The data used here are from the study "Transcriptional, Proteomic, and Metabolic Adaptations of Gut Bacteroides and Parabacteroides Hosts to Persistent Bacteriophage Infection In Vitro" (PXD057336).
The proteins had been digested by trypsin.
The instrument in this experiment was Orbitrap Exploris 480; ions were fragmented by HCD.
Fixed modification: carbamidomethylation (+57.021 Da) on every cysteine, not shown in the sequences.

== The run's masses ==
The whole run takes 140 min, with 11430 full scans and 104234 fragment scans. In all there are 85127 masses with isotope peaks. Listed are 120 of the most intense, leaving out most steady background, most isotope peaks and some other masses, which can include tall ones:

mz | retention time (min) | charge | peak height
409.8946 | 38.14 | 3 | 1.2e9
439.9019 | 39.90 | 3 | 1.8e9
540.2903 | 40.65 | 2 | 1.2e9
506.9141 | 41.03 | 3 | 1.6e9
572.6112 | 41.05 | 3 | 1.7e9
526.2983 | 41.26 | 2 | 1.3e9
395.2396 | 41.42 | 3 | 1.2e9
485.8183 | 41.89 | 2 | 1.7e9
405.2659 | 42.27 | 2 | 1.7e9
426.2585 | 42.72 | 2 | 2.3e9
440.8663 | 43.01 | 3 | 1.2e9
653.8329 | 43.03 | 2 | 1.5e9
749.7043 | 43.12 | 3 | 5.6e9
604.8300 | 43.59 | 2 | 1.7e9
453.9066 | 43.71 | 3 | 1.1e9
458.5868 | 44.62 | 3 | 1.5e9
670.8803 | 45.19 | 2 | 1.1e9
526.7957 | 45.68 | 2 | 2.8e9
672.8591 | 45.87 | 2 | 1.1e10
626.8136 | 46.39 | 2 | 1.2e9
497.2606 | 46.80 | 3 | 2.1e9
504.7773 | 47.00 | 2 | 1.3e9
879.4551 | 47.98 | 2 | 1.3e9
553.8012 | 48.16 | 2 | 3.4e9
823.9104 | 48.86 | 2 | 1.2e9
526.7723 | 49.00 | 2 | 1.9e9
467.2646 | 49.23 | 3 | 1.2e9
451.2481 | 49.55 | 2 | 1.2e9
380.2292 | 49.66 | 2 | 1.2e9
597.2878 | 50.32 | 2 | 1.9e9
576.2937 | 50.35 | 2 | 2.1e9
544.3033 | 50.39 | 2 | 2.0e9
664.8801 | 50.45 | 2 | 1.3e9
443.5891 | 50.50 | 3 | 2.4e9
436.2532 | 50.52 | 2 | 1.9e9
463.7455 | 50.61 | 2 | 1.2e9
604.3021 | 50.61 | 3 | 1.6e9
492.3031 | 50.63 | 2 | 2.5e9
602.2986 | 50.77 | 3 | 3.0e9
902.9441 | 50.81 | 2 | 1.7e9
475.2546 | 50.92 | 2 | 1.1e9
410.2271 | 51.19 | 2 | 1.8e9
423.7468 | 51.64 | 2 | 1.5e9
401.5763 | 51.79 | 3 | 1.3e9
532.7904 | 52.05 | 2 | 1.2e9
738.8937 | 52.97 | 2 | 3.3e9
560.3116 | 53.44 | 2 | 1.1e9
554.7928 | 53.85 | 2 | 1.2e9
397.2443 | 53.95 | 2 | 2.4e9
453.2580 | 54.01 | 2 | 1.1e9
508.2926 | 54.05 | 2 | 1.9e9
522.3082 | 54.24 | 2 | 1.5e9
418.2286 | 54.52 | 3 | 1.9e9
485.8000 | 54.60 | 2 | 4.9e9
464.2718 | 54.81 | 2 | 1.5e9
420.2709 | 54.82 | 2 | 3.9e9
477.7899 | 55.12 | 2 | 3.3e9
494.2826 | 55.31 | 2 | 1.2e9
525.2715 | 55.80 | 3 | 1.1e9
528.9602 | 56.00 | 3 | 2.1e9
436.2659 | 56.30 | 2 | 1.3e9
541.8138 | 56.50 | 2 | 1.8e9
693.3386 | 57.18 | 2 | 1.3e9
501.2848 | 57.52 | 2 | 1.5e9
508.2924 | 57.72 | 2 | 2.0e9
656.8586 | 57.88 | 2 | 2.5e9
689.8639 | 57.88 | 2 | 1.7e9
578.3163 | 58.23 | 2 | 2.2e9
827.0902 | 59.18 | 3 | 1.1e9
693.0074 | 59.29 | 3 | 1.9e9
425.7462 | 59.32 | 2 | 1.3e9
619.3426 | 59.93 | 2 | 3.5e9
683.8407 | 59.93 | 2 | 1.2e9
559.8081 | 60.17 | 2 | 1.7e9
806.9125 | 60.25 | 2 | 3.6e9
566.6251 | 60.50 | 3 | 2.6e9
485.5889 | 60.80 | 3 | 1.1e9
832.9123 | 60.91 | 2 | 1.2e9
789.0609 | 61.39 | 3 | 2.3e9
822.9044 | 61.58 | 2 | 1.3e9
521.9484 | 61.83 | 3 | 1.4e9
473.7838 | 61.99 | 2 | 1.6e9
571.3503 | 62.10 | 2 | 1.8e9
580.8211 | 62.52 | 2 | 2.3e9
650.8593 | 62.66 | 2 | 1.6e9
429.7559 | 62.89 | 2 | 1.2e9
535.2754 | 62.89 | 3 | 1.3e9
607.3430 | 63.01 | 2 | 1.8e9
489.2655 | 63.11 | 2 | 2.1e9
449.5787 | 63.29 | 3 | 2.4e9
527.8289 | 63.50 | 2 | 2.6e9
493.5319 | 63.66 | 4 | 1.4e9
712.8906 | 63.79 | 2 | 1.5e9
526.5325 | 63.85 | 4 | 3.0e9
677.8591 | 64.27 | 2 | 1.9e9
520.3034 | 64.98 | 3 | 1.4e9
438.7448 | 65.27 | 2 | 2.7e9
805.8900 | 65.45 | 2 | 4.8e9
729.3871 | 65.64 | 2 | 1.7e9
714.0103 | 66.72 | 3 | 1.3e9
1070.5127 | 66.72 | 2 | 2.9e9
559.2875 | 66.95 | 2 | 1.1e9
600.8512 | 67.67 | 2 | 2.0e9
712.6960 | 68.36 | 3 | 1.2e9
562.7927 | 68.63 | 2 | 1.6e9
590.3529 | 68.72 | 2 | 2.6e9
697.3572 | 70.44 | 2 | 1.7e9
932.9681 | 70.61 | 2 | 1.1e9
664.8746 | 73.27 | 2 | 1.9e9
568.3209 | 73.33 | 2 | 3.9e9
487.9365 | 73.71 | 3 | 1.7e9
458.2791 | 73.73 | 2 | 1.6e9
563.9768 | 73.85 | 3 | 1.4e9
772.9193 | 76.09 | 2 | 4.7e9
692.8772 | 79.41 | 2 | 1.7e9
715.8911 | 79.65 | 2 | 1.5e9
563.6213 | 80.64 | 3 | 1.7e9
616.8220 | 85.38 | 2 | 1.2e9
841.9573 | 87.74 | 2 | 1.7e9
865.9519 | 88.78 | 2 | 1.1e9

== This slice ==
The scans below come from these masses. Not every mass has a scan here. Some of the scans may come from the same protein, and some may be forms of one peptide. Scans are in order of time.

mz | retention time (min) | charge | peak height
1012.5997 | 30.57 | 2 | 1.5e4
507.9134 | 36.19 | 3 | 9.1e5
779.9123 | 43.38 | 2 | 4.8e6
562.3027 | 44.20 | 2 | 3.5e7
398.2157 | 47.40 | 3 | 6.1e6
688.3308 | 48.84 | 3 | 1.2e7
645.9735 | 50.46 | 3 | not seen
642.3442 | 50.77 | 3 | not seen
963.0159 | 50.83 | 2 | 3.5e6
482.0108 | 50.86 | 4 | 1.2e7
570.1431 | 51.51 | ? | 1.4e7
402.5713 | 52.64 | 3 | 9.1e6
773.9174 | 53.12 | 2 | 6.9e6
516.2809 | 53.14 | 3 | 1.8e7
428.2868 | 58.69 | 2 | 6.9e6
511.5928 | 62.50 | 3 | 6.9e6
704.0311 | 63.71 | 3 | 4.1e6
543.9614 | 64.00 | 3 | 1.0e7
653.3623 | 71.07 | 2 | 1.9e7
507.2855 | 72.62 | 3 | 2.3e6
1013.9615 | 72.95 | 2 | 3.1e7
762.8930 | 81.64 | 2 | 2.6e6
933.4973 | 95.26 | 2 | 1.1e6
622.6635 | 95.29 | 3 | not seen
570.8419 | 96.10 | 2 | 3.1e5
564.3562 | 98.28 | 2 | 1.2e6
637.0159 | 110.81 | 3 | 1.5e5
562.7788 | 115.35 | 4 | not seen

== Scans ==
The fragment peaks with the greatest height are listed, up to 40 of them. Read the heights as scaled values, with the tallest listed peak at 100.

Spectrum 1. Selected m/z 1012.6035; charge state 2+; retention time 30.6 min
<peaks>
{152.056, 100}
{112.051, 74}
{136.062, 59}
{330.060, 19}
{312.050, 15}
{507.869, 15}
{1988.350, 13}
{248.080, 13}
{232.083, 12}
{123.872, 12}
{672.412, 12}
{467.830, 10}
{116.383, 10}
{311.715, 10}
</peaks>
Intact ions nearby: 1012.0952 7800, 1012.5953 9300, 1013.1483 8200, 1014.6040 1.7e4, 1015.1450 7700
Best match: IVRGGEVTITLRGIQNGIK
ID confidence: 60%
Marked peaks: {"y6": 672.412}

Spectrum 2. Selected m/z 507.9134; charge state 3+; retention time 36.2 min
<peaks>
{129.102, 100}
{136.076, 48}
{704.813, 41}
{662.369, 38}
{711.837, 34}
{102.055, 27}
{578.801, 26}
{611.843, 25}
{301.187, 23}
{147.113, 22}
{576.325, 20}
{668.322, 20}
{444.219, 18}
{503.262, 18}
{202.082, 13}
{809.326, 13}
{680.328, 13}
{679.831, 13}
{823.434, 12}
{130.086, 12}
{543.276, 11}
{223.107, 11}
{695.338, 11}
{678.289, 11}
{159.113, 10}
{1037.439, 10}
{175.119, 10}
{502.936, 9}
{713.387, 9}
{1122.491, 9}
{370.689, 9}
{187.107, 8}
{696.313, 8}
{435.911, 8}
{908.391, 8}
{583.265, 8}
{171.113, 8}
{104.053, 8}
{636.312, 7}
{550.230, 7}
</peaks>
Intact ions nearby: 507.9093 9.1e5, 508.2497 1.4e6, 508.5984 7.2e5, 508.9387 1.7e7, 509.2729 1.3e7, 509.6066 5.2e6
Best match: VSSYFNKEHEPGK
ID confidence: 90%
Marked peaks: {"imm. E": 102.055, "y1-H2O": 129.102, "y1-NH3": 130.086, "imm. Y": 136.076, "y1": 147.113, "a2": 159.113, "b2": 187.107, "y3": 301.187, "y9^2+": 543.276, "y11^2+": 668.322, "y12^2+": 711.837}
Further peaks fit a co-eluting peptide: LGGEKEVMQNCEK (3+), giving b2 171.113, y4 550.230, y5 678.289, b7 713.387, y6 809.326, y7 908.391, y8 1037.439

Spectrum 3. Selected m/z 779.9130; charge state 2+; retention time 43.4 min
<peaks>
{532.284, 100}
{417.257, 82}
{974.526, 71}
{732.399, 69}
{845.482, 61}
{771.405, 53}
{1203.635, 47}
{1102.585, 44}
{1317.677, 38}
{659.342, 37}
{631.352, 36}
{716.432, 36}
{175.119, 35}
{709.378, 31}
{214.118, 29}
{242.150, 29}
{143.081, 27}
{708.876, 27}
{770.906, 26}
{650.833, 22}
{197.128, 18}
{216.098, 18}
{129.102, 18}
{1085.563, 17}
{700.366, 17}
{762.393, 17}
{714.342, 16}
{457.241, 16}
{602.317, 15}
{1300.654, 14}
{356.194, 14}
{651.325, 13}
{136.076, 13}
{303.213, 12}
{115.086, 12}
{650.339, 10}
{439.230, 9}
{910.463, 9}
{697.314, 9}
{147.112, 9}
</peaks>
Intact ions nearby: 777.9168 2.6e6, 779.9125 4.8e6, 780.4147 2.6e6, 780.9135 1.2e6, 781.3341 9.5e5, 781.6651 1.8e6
Best match: unassigned

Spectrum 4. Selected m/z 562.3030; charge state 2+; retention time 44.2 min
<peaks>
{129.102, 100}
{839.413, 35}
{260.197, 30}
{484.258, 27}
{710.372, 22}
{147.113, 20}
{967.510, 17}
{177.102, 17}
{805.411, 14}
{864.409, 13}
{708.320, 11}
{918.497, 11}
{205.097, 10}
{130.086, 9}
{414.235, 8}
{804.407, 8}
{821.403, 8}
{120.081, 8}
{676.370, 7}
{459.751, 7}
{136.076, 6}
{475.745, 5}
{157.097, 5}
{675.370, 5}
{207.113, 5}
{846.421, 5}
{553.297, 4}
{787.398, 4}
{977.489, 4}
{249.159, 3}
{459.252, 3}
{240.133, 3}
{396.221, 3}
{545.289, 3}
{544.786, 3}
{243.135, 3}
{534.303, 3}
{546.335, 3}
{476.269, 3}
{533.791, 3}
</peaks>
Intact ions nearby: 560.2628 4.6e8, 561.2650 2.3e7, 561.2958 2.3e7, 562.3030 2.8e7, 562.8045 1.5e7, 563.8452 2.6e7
Best match: GVKEFSTDLK
ID confidence: 99%
Marked peaks: {"imm. F": 120.081, "a2": 129.102, "y1-NH3": 130.086, "y1": 147.113, "b2": 157.097, "y2": 260.197, "b4-H2O": 396.221, "b4": 414.235, "y8-NH3^2+": 475.745, "y4": 476.269, "y8^2+": 484.258, "y9^2+": 533.791, "y5-H2O": 545.289, "precursor-H2O^2+": 553.297, "y6": 710.372, "y7-H2O": 821.403, "y7": 839.413, "b8": 864.409, "y8": 967.510, "b9": 977.489}

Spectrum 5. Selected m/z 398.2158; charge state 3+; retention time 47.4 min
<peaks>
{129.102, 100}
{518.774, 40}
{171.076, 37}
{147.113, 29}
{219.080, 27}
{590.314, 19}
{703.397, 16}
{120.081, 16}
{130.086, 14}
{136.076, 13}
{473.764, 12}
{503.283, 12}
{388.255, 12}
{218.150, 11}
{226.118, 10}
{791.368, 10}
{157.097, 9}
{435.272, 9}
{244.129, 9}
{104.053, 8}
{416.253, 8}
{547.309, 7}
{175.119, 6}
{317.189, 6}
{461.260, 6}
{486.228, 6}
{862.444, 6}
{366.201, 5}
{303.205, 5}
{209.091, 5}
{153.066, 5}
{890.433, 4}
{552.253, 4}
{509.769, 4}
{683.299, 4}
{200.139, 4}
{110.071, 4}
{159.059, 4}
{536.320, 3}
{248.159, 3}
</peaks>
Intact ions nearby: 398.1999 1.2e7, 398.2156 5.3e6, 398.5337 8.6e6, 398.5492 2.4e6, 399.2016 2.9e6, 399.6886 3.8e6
Best match: GVDRVDTFGVK
ID confidence: 90%
Marked peaks: {"imm. F": 120.081, "a2": 129.102, "y1-NH3": 130.086, "y1": 147.113, "b2": 157.097, "a3": 244.129, "y3": 303.205, "y8^2+": 461.260, "int(DRVD)": 486.228, "y9-H2O^2+": 509.769, "y9^2+": 518.774, "a8": 862.444, "b8": 890.433}

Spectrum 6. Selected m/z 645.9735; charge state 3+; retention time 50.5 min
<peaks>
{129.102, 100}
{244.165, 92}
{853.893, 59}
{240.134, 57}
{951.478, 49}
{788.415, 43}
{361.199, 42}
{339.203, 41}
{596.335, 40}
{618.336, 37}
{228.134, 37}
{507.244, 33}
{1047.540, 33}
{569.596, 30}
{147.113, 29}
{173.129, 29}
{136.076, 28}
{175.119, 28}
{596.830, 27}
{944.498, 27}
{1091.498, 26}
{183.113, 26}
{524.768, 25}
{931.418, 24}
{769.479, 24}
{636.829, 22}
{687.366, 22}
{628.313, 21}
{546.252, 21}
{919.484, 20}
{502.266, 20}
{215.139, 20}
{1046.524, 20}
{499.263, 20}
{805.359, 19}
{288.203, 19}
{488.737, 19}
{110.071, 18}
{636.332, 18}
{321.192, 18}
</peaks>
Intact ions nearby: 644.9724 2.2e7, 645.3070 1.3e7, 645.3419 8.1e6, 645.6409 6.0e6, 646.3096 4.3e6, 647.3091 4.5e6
Best match: unknown

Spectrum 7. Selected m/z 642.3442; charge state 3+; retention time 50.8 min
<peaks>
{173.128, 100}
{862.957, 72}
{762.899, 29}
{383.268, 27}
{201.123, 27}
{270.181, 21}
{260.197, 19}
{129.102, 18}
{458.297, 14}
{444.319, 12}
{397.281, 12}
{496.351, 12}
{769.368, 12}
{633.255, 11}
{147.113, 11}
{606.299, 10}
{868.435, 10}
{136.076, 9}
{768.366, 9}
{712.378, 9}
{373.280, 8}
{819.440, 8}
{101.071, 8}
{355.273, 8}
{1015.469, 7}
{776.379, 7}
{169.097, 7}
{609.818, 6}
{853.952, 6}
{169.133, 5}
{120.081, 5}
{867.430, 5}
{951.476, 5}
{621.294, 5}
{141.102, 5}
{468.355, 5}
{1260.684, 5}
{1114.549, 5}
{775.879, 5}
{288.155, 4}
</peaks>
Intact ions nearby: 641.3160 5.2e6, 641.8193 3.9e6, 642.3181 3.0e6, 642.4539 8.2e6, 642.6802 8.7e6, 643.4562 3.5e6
Best match: TVSITYDAEKTNVDKLK
ID confidence: 99%
Marked peaks: {"y1-H2O": 129.102, "imm. Y": 136.076, "y1": 147.113, "a2": 173.128, "b2": 201.123, "y2": 260.197, "b3": 288.155, "y12^2+": 712.378, "y13^2+": 762.899, "b14^2+": 769.368, "y14^2+": 819.440, "y15-H2O^2+": 853.952, "y15^2+": 862.957, "y11": 1260.684}

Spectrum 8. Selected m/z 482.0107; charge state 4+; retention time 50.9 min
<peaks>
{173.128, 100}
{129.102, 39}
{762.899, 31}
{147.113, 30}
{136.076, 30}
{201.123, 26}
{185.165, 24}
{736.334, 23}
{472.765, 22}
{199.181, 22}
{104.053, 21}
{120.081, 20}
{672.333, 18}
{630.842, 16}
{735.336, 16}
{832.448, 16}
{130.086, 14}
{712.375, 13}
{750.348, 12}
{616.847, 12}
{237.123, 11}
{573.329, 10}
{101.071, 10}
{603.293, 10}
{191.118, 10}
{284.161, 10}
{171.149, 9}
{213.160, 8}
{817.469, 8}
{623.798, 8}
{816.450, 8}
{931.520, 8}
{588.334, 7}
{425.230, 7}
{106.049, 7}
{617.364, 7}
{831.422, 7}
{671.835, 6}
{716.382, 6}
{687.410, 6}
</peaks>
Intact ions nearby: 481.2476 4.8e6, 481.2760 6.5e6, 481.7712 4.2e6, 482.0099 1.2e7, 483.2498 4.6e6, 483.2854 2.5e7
The same neutral mass as scan 7, at another charge and at about the same time. Shared peaks include that scan's b2, y1, y12^2+ and y13^2+.
Best match: TVSITYDAEKTNVDKLK
ID confidence: 90%
Marked peaks: {"y1-H2O": 129.102, "y1-NH3": 130.086, "imm. Y": 136.076, "y1": 147.113, "a2": 173.128, "b2": 201.123, "y10^2+": 573.329, "y11^2+": 630.842, "y12^2+": 712.375, "y13^2+": 762.899}

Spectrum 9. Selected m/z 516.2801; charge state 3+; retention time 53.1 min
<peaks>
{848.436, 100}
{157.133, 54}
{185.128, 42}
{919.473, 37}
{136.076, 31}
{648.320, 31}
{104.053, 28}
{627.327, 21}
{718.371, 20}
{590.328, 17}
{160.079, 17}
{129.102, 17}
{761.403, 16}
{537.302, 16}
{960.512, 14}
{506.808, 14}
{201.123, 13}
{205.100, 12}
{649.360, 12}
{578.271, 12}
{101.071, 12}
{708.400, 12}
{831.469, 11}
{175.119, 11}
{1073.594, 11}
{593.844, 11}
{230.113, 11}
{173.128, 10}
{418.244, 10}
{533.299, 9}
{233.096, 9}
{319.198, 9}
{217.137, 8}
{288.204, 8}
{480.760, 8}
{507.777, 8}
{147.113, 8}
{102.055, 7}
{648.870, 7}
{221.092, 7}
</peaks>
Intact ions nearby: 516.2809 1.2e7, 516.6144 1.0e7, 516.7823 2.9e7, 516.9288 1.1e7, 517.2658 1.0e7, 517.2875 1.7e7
Best match: MTQIIELQGTEKR
ID confidence: 99%
Marked peaks: {"imm. Q": 101.071, "imm. E": 102.055, "imm. M": 104.053, "y1": 175.119, "a2": 205.100, "b2": 233.096, "y8^2+": 480.760, "y4": 533.299, "y9^2+": 537.302, "y5": 590.328, "y10^2+": 593.844, "y11-H2O^2+": 648.870, "y11-NH3^2+": 649.360, "y12^2+": 708.400, "y7": 831.469, "y8": 960.512, "y9": 1073.594}
Further peaks fit a co-eluting peptide: LASLDDVTAK (2+), giving y1 147.113, b2 185.128, y3 319.198, y6 648.320, y7 761.403, y8 848.436, y9 919.473

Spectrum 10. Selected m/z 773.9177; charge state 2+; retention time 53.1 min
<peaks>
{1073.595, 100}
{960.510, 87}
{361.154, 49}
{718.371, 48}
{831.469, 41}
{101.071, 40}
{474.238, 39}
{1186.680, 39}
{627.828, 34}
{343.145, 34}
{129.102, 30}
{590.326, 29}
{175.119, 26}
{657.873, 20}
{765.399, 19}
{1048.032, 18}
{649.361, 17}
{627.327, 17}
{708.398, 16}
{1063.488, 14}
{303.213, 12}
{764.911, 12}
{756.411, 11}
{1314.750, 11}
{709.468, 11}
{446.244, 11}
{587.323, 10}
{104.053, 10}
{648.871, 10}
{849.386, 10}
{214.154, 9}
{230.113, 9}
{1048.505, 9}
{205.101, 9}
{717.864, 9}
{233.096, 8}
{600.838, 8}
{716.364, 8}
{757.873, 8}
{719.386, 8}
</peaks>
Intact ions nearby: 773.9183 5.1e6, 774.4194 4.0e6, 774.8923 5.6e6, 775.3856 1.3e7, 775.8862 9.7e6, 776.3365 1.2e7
Same neutral mass as scan 9, at another charge and at about the same time. Shared peaks include that scan's b2, y1, y5, y7, y8, y9 and y12^2+.
Best match: MTQIIELQGTEKR
ID confidence: 99%
Marked peaks: {"imm. Q": 101.071, "imm. M": 104.053, "y1": 175.119, "a2": 205.101, "int(TQ)": 230.113, "b2": 233.096, "y2": 303.213, "b3-H2O": 343.145, "b3": 361.154, "a4": 446.244, "b4": 474.238, "b5": 587.323, "y5": 590.326, "y11-H2O^2+": 648.871, "y11-NH3^2+": 649.361, "y11^2+": 657.873, "y12^2+": 708.398, "b6": 716.364, "precursor-H2O^2+": 764.911, "precursor-NH3^2+": 765.399, "y7": 831.469, "y8": 960.510, "y9": 1073.595, "y10": 1186.680, "y11": 1314.750}

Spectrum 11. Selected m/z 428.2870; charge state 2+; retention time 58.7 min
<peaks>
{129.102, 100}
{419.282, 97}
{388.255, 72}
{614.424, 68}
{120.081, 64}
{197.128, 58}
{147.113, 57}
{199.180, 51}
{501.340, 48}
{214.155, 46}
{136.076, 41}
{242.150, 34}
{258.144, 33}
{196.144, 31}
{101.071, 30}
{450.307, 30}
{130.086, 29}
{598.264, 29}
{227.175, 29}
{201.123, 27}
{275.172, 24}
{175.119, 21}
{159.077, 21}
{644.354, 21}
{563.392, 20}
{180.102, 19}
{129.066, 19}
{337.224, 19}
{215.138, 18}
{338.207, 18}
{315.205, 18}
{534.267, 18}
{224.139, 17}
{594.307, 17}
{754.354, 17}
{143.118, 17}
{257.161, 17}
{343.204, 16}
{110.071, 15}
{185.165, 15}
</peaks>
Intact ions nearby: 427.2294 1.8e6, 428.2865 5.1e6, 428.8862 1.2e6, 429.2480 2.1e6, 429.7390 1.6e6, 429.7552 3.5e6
Best match: QILILQK
ID confidence: 90%
Marked peaks: {"a1": 101.071, "y1-H2O": 129.102, "y1-NH3": 130.086, "y1": 147.113, "int(IL-CO)": 199.180, "a2": 214.155, "b2-H2O": 224.139, "int(IL)": 227.175, "b2": 242.150, "y2-H2O": 257.161, "y2-NH3": 258.144, "y2": 275.172, "b3-H2O": 337.224, "b3-NH3": 338.207, "y3": 388.255, "precursor-H2O^2+": 419.282, "b4-H2O": 450.307, "y4": 501.340, "b5-H2O": 563.392, "y5": 614.424}

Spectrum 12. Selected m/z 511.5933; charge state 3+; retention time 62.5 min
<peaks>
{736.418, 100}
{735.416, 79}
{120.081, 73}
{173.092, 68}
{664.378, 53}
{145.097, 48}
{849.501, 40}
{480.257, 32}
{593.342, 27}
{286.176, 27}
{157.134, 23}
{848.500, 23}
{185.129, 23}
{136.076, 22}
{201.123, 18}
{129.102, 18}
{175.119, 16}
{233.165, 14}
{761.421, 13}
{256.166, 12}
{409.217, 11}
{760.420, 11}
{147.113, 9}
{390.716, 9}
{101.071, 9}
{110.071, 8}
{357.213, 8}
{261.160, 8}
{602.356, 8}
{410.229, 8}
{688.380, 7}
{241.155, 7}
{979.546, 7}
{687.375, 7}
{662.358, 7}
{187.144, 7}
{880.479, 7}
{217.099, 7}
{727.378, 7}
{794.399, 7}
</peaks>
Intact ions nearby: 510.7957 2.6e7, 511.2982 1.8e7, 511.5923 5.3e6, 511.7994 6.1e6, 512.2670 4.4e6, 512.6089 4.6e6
Best match: FNYEVEFVKETK
ID confidence: 90%
Marked peaks: {"imm. F": 120.081, "y1-H2O": 129.102, "imm. Y": 136.076, "y1": 147.113, "y7": 880.479, "y8": 979.546}
Further peaks fit a co-eluting peptide: TAIAALAAYR (2+), giving b2 173.092, y1 175.119, b3 286.176, b4 357.213, y3 409.217, y4 480.257, y5 593.342, y6 664.378, y7 735.416, y8 848.500

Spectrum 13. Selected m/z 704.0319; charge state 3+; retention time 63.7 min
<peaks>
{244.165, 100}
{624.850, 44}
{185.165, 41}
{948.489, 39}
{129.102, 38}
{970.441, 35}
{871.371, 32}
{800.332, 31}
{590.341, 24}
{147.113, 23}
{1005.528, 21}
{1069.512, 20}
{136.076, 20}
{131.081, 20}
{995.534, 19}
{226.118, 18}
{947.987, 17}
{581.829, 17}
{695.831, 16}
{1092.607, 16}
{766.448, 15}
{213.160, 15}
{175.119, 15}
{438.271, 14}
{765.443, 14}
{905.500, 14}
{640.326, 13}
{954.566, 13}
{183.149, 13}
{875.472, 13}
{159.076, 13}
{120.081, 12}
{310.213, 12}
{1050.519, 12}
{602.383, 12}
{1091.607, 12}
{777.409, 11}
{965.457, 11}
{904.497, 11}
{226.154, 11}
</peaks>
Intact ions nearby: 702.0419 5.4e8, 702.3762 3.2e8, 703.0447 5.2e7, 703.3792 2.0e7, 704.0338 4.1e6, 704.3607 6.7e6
Best match: unidentified
Several fragments fit a peptide of similar m/z: GAPIVVAGGYGM(ox)GSR (2+), giving y1 175.119, b3 226.118, b5 438.271, y8 800.332, y9 871.371, y10 970.441, y11 1069.512

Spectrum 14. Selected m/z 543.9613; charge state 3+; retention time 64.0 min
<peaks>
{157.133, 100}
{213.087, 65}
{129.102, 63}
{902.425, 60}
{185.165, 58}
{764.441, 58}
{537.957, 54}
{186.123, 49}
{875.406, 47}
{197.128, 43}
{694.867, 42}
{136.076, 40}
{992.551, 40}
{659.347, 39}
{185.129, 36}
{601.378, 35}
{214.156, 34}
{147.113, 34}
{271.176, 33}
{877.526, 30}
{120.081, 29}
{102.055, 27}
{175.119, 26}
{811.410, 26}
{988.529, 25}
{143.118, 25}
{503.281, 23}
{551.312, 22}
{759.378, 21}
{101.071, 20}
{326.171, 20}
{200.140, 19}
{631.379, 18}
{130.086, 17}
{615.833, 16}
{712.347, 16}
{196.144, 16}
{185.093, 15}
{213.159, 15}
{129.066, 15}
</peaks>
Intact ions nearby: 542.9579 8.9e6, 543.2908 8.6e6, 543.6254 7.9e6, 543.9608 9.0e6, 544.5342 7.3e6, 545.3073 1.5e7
Best match: QIASELDEIKGIGEK
ID confidence: 99%
Marked peaks: {"a1": 101.071, "imm. E": 102.055, "y1-H2O": 129.102, "y1-NH3": 130.086, "y1": 147.113, "a2": 214.156, "y5": 503.281, "precursor-H2O^3+": 537.957, "y10^2+": 551.312, "y11^2+": 615.833, "y6": 631.379, "y12^2+": 659.347, "y13^2+": 694.867, "y9": 988.529}

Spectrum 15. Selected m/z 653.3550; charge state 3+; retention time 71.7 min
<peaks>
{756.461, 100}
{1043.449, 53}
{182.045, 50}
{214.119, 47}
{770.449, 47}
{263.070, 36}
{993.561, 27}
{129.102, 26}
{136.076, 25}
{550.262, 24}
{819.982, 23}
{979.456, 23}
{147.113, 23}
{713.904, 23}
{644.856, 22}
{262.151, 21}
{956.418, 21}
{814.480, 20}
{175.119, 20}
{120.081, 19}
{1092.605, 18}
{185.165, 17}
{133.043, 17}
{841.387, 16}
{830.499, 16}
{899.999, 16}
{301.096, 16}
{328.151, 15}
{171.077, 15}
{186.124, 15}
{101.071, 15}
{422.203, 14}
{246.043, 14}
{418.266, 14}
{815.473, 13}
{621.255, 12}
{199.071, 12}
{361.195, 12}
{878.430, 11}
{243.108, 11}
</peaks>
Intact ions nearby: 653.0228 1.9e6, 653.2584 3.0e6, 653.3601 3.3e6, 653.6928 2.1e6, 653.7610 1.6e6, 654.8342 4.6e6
Best match: ASCVLEQLNKGELIVQR selected as M+1
ID confidence: 90%
Marked peaks: {"imm. Q": 101.071, "imm. C(cam)": 133.043, "y1": 175.119, "b3-H2O": 301.096, "y12^2+": 713.904, "y13^2+": 770.449, "y7": 814.480, "y14^2+": 819.982, "y15^2+": 899.999}

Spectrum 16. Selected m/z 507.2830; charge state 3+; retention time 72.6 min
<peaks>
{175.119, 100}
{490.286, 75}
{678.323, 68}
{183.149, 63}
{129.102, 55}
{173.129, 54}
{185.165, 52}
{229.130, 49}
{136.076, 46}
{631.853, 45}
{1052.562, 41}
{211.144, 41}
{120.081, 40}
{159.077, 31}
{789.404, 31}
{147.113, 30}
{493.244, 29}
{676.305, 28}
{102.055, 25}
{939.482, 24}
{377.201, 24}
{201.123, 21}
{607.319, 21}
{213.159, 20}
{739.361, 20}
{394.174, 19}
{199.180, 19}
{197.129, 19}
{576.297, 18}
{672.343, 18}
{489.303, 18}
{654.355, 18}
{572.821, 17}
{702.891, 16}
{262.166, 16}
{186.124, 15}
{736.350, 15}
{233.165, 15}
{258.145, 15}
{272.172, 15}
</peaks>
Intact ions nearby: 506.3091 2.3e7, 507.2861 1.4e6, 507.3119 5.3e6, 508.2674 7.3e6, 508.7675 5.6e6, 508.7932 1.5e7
Best match: TGVPILSLYEGKDK
ID confidence: 99%
Marked peaks: {"imm. E": 102.055, "y1-H2O": 129.102, "imm. Y": 136.076, "y1": 147.113, "b2": 159.077, "b3": 258.145, "y5": 576.297, "y11^2+": 631.853, "y6": 739.361, "y8": 939.482, "y9": 1052.562}

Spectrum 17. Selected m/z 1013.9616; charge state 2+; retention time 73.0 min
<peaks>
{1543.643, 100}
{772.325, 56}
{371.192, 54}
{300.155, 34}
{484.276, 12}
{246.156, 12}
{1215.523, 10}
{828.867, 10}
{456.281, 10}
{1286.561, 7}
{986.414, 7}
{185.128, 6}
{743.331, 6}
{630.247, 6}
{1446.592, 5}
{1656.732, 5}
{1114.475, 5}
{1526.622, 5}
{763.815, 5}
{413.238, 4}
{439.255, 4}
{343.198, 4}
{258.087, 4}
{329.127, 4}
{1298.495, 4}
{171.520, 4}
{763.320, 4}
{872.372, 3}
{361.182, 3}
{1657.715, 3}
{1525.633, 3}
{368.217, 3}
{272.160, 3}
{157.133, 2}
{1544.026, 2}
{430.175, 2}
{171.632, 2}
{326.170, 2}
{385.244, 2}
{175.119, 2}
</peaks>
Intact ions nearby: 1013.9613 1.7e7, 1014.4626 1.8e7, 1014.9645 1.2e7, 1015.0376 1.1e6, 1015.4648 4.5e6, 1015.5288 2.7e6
Best match: no confident match

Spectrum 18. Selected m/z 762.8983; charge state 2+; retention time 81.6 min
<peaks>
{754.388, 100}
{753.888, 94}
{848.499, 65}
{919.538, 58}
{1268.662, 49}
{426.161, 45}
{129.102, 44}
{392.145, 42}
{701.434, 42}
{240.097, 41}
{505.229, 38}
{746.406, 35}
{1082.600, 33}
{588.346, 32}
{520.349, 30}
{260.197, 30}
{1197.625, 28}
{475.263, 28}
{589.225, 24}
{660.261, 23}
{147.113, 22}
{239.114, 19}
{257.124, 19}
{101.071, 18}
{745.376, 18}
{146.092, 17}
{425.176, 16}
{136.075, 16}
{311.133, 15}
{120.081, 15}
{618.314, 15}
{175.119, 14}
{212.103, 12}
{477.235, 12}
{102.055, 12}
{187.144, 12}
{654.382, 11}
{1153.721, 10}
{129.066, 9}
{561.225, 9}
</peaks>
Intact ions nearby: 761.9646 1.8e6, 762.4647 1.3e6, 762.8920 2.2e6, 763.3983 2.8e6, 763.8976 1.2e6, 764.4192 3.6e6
Best match: QQADYAFLLTQAR
ID confidence: 90%
Marked peaks: {"a1": 101.071, "imm. F": 120.081, "imm. Y": 136.075, "y1": 175.119, "b2-H2O": 239.114, "b2-NH3": 240.097, "b2": 257.124, "b3-NH3": 311.133, "b4-H2O": 425.176, "b4-NH3": 426.161, "y4": 475.263, "y5": 588.346, "b5-NH3": 589.225, "b6-NH3": 660.261, "y6": 701.434, "precursor-H2O^2+": 753.888, "precursor-H2O^2+ isotope": 754.388, "y7": 848.499, "y8": 919.538, "y9": 1082.600, "y10": 1197.625, "y11": 1268.662}

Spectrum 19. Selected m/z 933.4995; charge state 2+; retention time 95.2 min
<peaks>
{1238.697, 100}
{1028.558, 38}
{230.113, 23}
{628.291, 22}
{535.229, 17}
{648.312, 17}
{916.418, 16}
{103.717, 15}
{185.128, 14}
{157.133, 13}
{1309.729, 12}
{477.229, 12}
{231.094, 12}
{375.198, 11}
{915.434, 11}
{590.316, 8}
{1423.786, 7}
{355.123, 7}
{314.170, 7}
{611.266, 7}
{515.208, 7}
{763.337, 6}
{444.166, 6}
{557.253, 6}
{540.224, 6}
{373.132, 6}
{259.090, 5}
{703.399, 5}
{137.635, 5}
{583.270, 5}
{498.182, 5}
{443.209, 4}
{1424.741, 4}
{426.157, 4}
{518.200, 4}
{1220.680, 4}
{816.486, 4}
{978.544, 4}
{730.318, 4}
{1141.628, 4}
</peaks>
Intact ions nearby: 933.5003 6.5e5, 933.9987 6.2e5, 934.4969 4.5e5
Best match: AIEENAPLPDLLITDGGK
ID confidence: 99%
Marked peaks: {"a2": 157.133, "b2": 185.128, "int(EE)": 259.090, "b3": 314.170, "int(EEN-H2O)": 355.123, "int(EEN)": 373.132, "b4": 443.209, "y5": 477.229, "b5-NH3": 540.224, "b5": 557.253, "y6": 590.316, "b6-NH3": 611.266, "b6": 628.291, "y7": 703.399, "y8": 816.486, "y10": 1028.558, "y11": 1141.628, "y12-H2O": 1220.680, "y12": 1238.697, "y13": 1309.729, "y14": 1423.786}

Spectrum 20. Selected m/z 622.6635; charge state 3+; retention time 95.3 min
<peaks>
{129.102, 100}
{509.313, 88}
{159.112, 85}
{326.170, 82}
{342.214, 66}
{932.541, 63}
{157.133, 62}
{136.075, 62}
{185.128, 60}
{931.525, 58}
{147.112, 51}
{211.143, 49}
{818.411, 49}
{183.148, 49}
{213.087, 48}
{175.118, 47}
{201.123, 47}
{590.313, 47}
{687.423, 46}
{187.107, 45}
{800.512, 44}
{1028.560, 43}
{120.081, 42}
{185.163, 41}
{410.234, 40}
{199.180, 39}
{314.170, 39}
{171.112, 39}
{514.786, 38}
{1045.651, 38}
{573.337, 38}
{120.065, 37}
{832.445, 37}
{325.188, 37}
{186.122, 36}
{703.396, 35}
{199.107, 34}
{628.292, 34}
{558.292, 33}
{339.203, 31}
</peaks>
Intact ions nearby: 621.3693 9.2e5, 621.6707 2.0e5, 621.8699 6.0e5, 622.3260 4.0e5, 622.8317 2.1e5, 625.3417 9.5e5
The same neutral mass as scan 19, at another charge and at about the same time. The peaks in common include that scan's b2, b3, b6, y6, y7 and y10.
Best match: AIEENAPLPDLLITDGGK
ID confidence: 90%
Marked peaks: {"y1-H2O": 129.102, "y1": 147.112, "a2": 157.133, "b2": 185.128, "y2-H2O": 186.122, "y2-NH3": 187.107, "b3": 314.170, "int(LPD)": 326.170, "y10^2+": 514.786, "y6": 590.313, "b6": 628.292, "y7": 703.396, "y10": 1028.560}

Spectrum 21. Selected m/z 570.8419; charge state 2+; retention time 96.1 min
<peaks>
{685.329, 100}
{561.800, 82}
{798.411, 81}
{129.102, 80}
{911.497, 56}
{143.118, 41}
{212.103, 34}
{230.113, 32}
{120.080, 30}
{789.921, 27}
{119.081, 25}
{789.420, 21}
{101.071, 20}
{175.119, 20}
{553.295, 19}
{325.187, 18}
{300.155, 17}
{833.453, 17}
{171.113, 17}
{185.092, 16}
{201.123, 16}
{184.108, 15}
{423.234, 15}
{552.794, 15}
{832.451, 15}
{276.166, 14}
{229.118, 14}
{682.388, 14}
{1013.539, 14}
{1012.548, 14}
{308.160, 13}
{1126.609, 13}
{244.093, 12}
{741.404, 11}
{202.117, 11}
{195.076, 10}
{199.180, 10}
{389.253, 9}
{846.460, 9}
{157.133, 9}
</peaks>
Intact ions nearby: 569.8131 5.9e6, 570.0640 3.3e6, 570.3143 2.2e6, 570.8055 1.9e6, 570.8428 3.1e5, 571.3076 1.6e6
Best match: unidentified
Several fragments fit a peptide of similar m/z: QTIIDFFTR (2+), giving y1 175.119, b2 230.113, y2 276.166, y3 423.234, y5 685.329, y6 798.411, y7 911.497, y8 1012.548

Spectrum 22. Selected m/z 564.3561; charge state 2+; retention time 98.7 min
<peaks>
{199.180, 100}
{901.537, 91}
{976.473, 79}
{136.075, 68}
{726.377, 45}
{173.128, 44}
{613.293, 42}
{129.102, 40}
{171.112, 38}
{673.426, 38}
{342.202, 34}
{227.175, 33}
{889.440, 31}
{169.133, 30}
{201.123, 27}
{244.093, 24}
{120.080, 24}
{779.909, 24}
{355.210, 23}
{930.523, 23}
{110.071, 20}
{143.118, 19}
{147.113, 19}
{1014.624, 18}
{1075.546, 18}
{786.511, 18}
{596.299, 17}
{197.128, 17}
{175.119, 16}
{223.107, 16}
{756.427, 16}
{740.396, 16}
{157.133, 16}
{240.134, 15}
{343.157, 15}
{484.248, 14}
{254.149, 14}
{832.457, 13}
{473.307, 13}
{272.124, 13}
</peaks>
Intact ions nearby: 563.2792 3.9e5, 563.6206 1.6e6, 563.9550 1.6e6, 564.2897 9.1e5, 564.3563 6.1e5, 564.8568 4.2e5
Best match: LLDLSILNVK
ID confidence: 99%
Marked peaks: {"y1-H2O": 129.102, "y1": 147.113, "a2": 199.180, "b2": 227.175, "b3": 342.202, "y4": 473.307, "y6": 673.426, "y7": 786.511, "y8": 901.537, "y9": 1014.624}
Further peaks fit a co-eluting peptide: IGTVGDAVSYIEEHAK (3+), giving b2 171.112, y3 355.210, y4 484.248, y5 613.293, y6 726.377, y7 889.440, y8 976.473, y9 1075.546

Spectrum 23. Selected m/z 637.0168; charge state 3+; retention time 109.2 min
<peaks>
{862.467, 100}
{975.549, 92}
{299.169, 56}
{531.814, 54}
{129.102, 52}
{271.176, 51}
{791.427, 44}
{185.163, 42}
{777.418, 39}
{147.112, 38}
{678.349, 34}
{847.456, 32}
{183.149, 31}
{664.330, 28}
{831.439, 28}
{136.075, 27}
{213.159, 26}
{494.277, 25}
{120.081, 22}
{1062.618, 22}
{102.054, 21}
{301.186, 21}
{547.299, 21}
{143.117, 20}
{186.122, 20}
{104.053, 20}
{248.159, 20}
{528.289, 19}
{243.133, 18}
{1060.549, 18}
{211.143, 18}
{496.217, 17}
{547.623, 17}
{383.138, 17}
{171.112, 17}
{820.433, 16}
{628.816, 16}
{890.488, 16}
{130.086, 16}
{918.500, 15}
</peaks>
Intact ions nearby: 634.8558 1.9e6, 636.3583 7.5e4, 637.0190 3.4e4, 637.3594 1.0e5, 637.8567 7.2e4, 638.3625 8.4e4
Best match: no confident match

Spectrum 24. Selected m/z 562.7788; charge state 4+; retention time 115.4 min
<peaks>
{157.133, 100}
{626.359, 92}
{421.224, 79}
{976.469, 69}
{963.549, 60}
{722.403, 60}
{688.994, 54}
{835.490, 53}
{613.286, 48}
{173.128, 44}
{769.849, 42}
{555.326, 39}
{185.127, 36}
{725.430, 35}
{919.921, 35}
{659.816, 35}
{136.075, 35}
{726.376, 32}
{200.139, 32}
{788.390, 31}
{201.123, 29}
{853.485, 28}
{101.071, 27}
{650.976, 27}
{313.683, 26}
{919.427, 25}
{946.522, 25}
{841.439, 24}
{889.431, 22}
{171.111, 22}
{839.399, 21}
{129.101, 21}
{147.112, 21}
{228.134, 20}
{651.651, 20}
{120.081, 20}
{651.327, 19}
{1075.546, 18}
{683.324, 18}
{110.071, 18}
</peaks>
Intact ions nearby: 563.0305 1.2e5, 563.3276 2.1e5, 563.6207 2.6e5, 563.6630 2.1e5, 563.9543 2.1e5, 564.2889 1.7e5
Best match: ALSSDSNTLSQYHYYISLGK selected as M+1
ID confidence: 25%
Marked peaks: {"imm. Q": 101.071, "imm. H": 110.071, "y1-H2O": 129.101, "imm. Y": 136.075, "y1": 147.112, "a2": 157.133, "b2": 185.127, "b9": 889.431, "b10": 976.469}

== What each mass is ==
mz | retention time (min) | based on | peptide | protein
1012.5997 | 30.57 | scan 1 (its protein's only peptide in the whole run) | IVRGGEVTITLRGIQNGIK (uncertain) | 3-keto-alpha-glucoside-1,2-lyase/3-keto-2-hydroxy-glucal hydratase domain-containing protein (A0A139LIL4), if the peptide is right (rests on one peptide)
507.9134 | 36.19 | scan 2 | VSSYFNKEHEPGK | uvrC
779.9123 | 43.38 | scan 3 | unknown | -
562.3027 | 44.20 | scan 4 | GVKEFSTDLK | Cation transporter (A0A3E4KRF0)
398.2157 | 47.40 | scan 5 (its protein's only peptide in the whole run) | GVDRVDTFGVK | 1,4-dihydroxy-2-naphthoate octaprenyltransferase (A0A6N2WDW6) (rests on one peptide)
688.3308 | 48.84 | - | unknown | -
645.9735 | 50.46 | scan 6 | unknown | -
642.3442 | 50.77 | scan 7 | TVSITYDAEKTNVDKLK | Cation transporter (A0A3E4KRF0)
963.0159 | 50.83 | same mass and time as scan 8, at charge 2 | TVSITYDAEKTNVDKLK | Cation transporter (A0A3E4KRF0)
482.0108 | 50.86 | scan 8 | TVSITYDAEKTNVDKLK | Cation transporter (A0A3E4KRF0)
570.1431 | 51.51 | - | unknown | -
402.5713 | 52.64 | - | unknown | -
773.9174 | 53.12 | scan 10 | MTQIIELQGTEKR | N-acetyltransferase domain-containing protein (A0A415AQH1)
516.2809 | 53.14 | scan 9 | MTQIIELQGTEKR | N-acetyltransferase domain-containing protein (A0A415AQH1)
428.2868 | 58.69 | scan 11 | QILILQK | Tetratricopeptide repeat protein (A0A6N2WBN9)
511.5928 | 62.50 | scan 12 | FNYEVEFVKETK | Cation transporter (A0A3E4KRF0)
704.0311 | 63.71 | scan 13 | unknown | -
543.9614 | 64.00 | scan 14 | QIASELDEIKGIGEK | uvrC
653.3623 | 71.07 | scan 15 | ASCVLEQLNKGELIVQR selected as M+1 | Tetratricopeptide repeat protein (A0A6N2WBN9)
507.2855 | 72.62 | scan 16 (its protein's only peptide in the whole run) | TGVPILSLYEGKDK | DUF1343 domain-containing protein (A0A139KUN7) (rests on one peptide)
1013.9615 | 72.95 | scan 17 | unknown | -
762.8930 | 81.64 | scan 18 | QQADYAFLLTQAR | Tetratricopeptide repeat protein (A0A6N2WBN9)
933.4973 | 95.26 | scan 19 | AIEENAPLPDLLITDGGK | uvrC
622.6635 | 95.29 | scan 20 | AIEENAPLPDLLITDGGK | uvrC
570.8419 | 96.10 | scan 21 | unknown | -
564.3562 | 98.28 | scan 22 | LLDLSILNVK | uvrC
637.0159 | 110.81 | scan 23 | unknown | -
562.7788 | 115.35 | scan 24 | ALSSDSNTLSQYHYYISLGK selected as M+1 (only a guess) | a variant or close relative of Tetratricopeptide repeat protein (A0A6N2WBN9), if the peptide is right

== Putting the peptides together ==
- Scans 2, 14, 19, 20 and 22: 4 peptides of UvrABC system protein C (uvrC, A0A412PJN3, Bacteroides intestinalis). These scans cover residues 49-61, 353-362, 459-476 and 553-567 of its 611 residues.
- Scans 4, 7, 8 and 12: 3 peptides of Cation transporter (DWX27_00895, A0A3E4KRF0, Bacteroides intestinalis). These scans cover residues 53-62, 65-81 and 87-98 of its 103 residues.
- Scans 11, 15 and 18: 3 peptides of Tetratricopeptide repeat protein (BILFYP9_03328, A0A6N2WBN9, Bacteroides intestinalis). These scans cover residues 63-75, 339-345 and 456-472 of its 559 residues. Scan 24 may belong here too.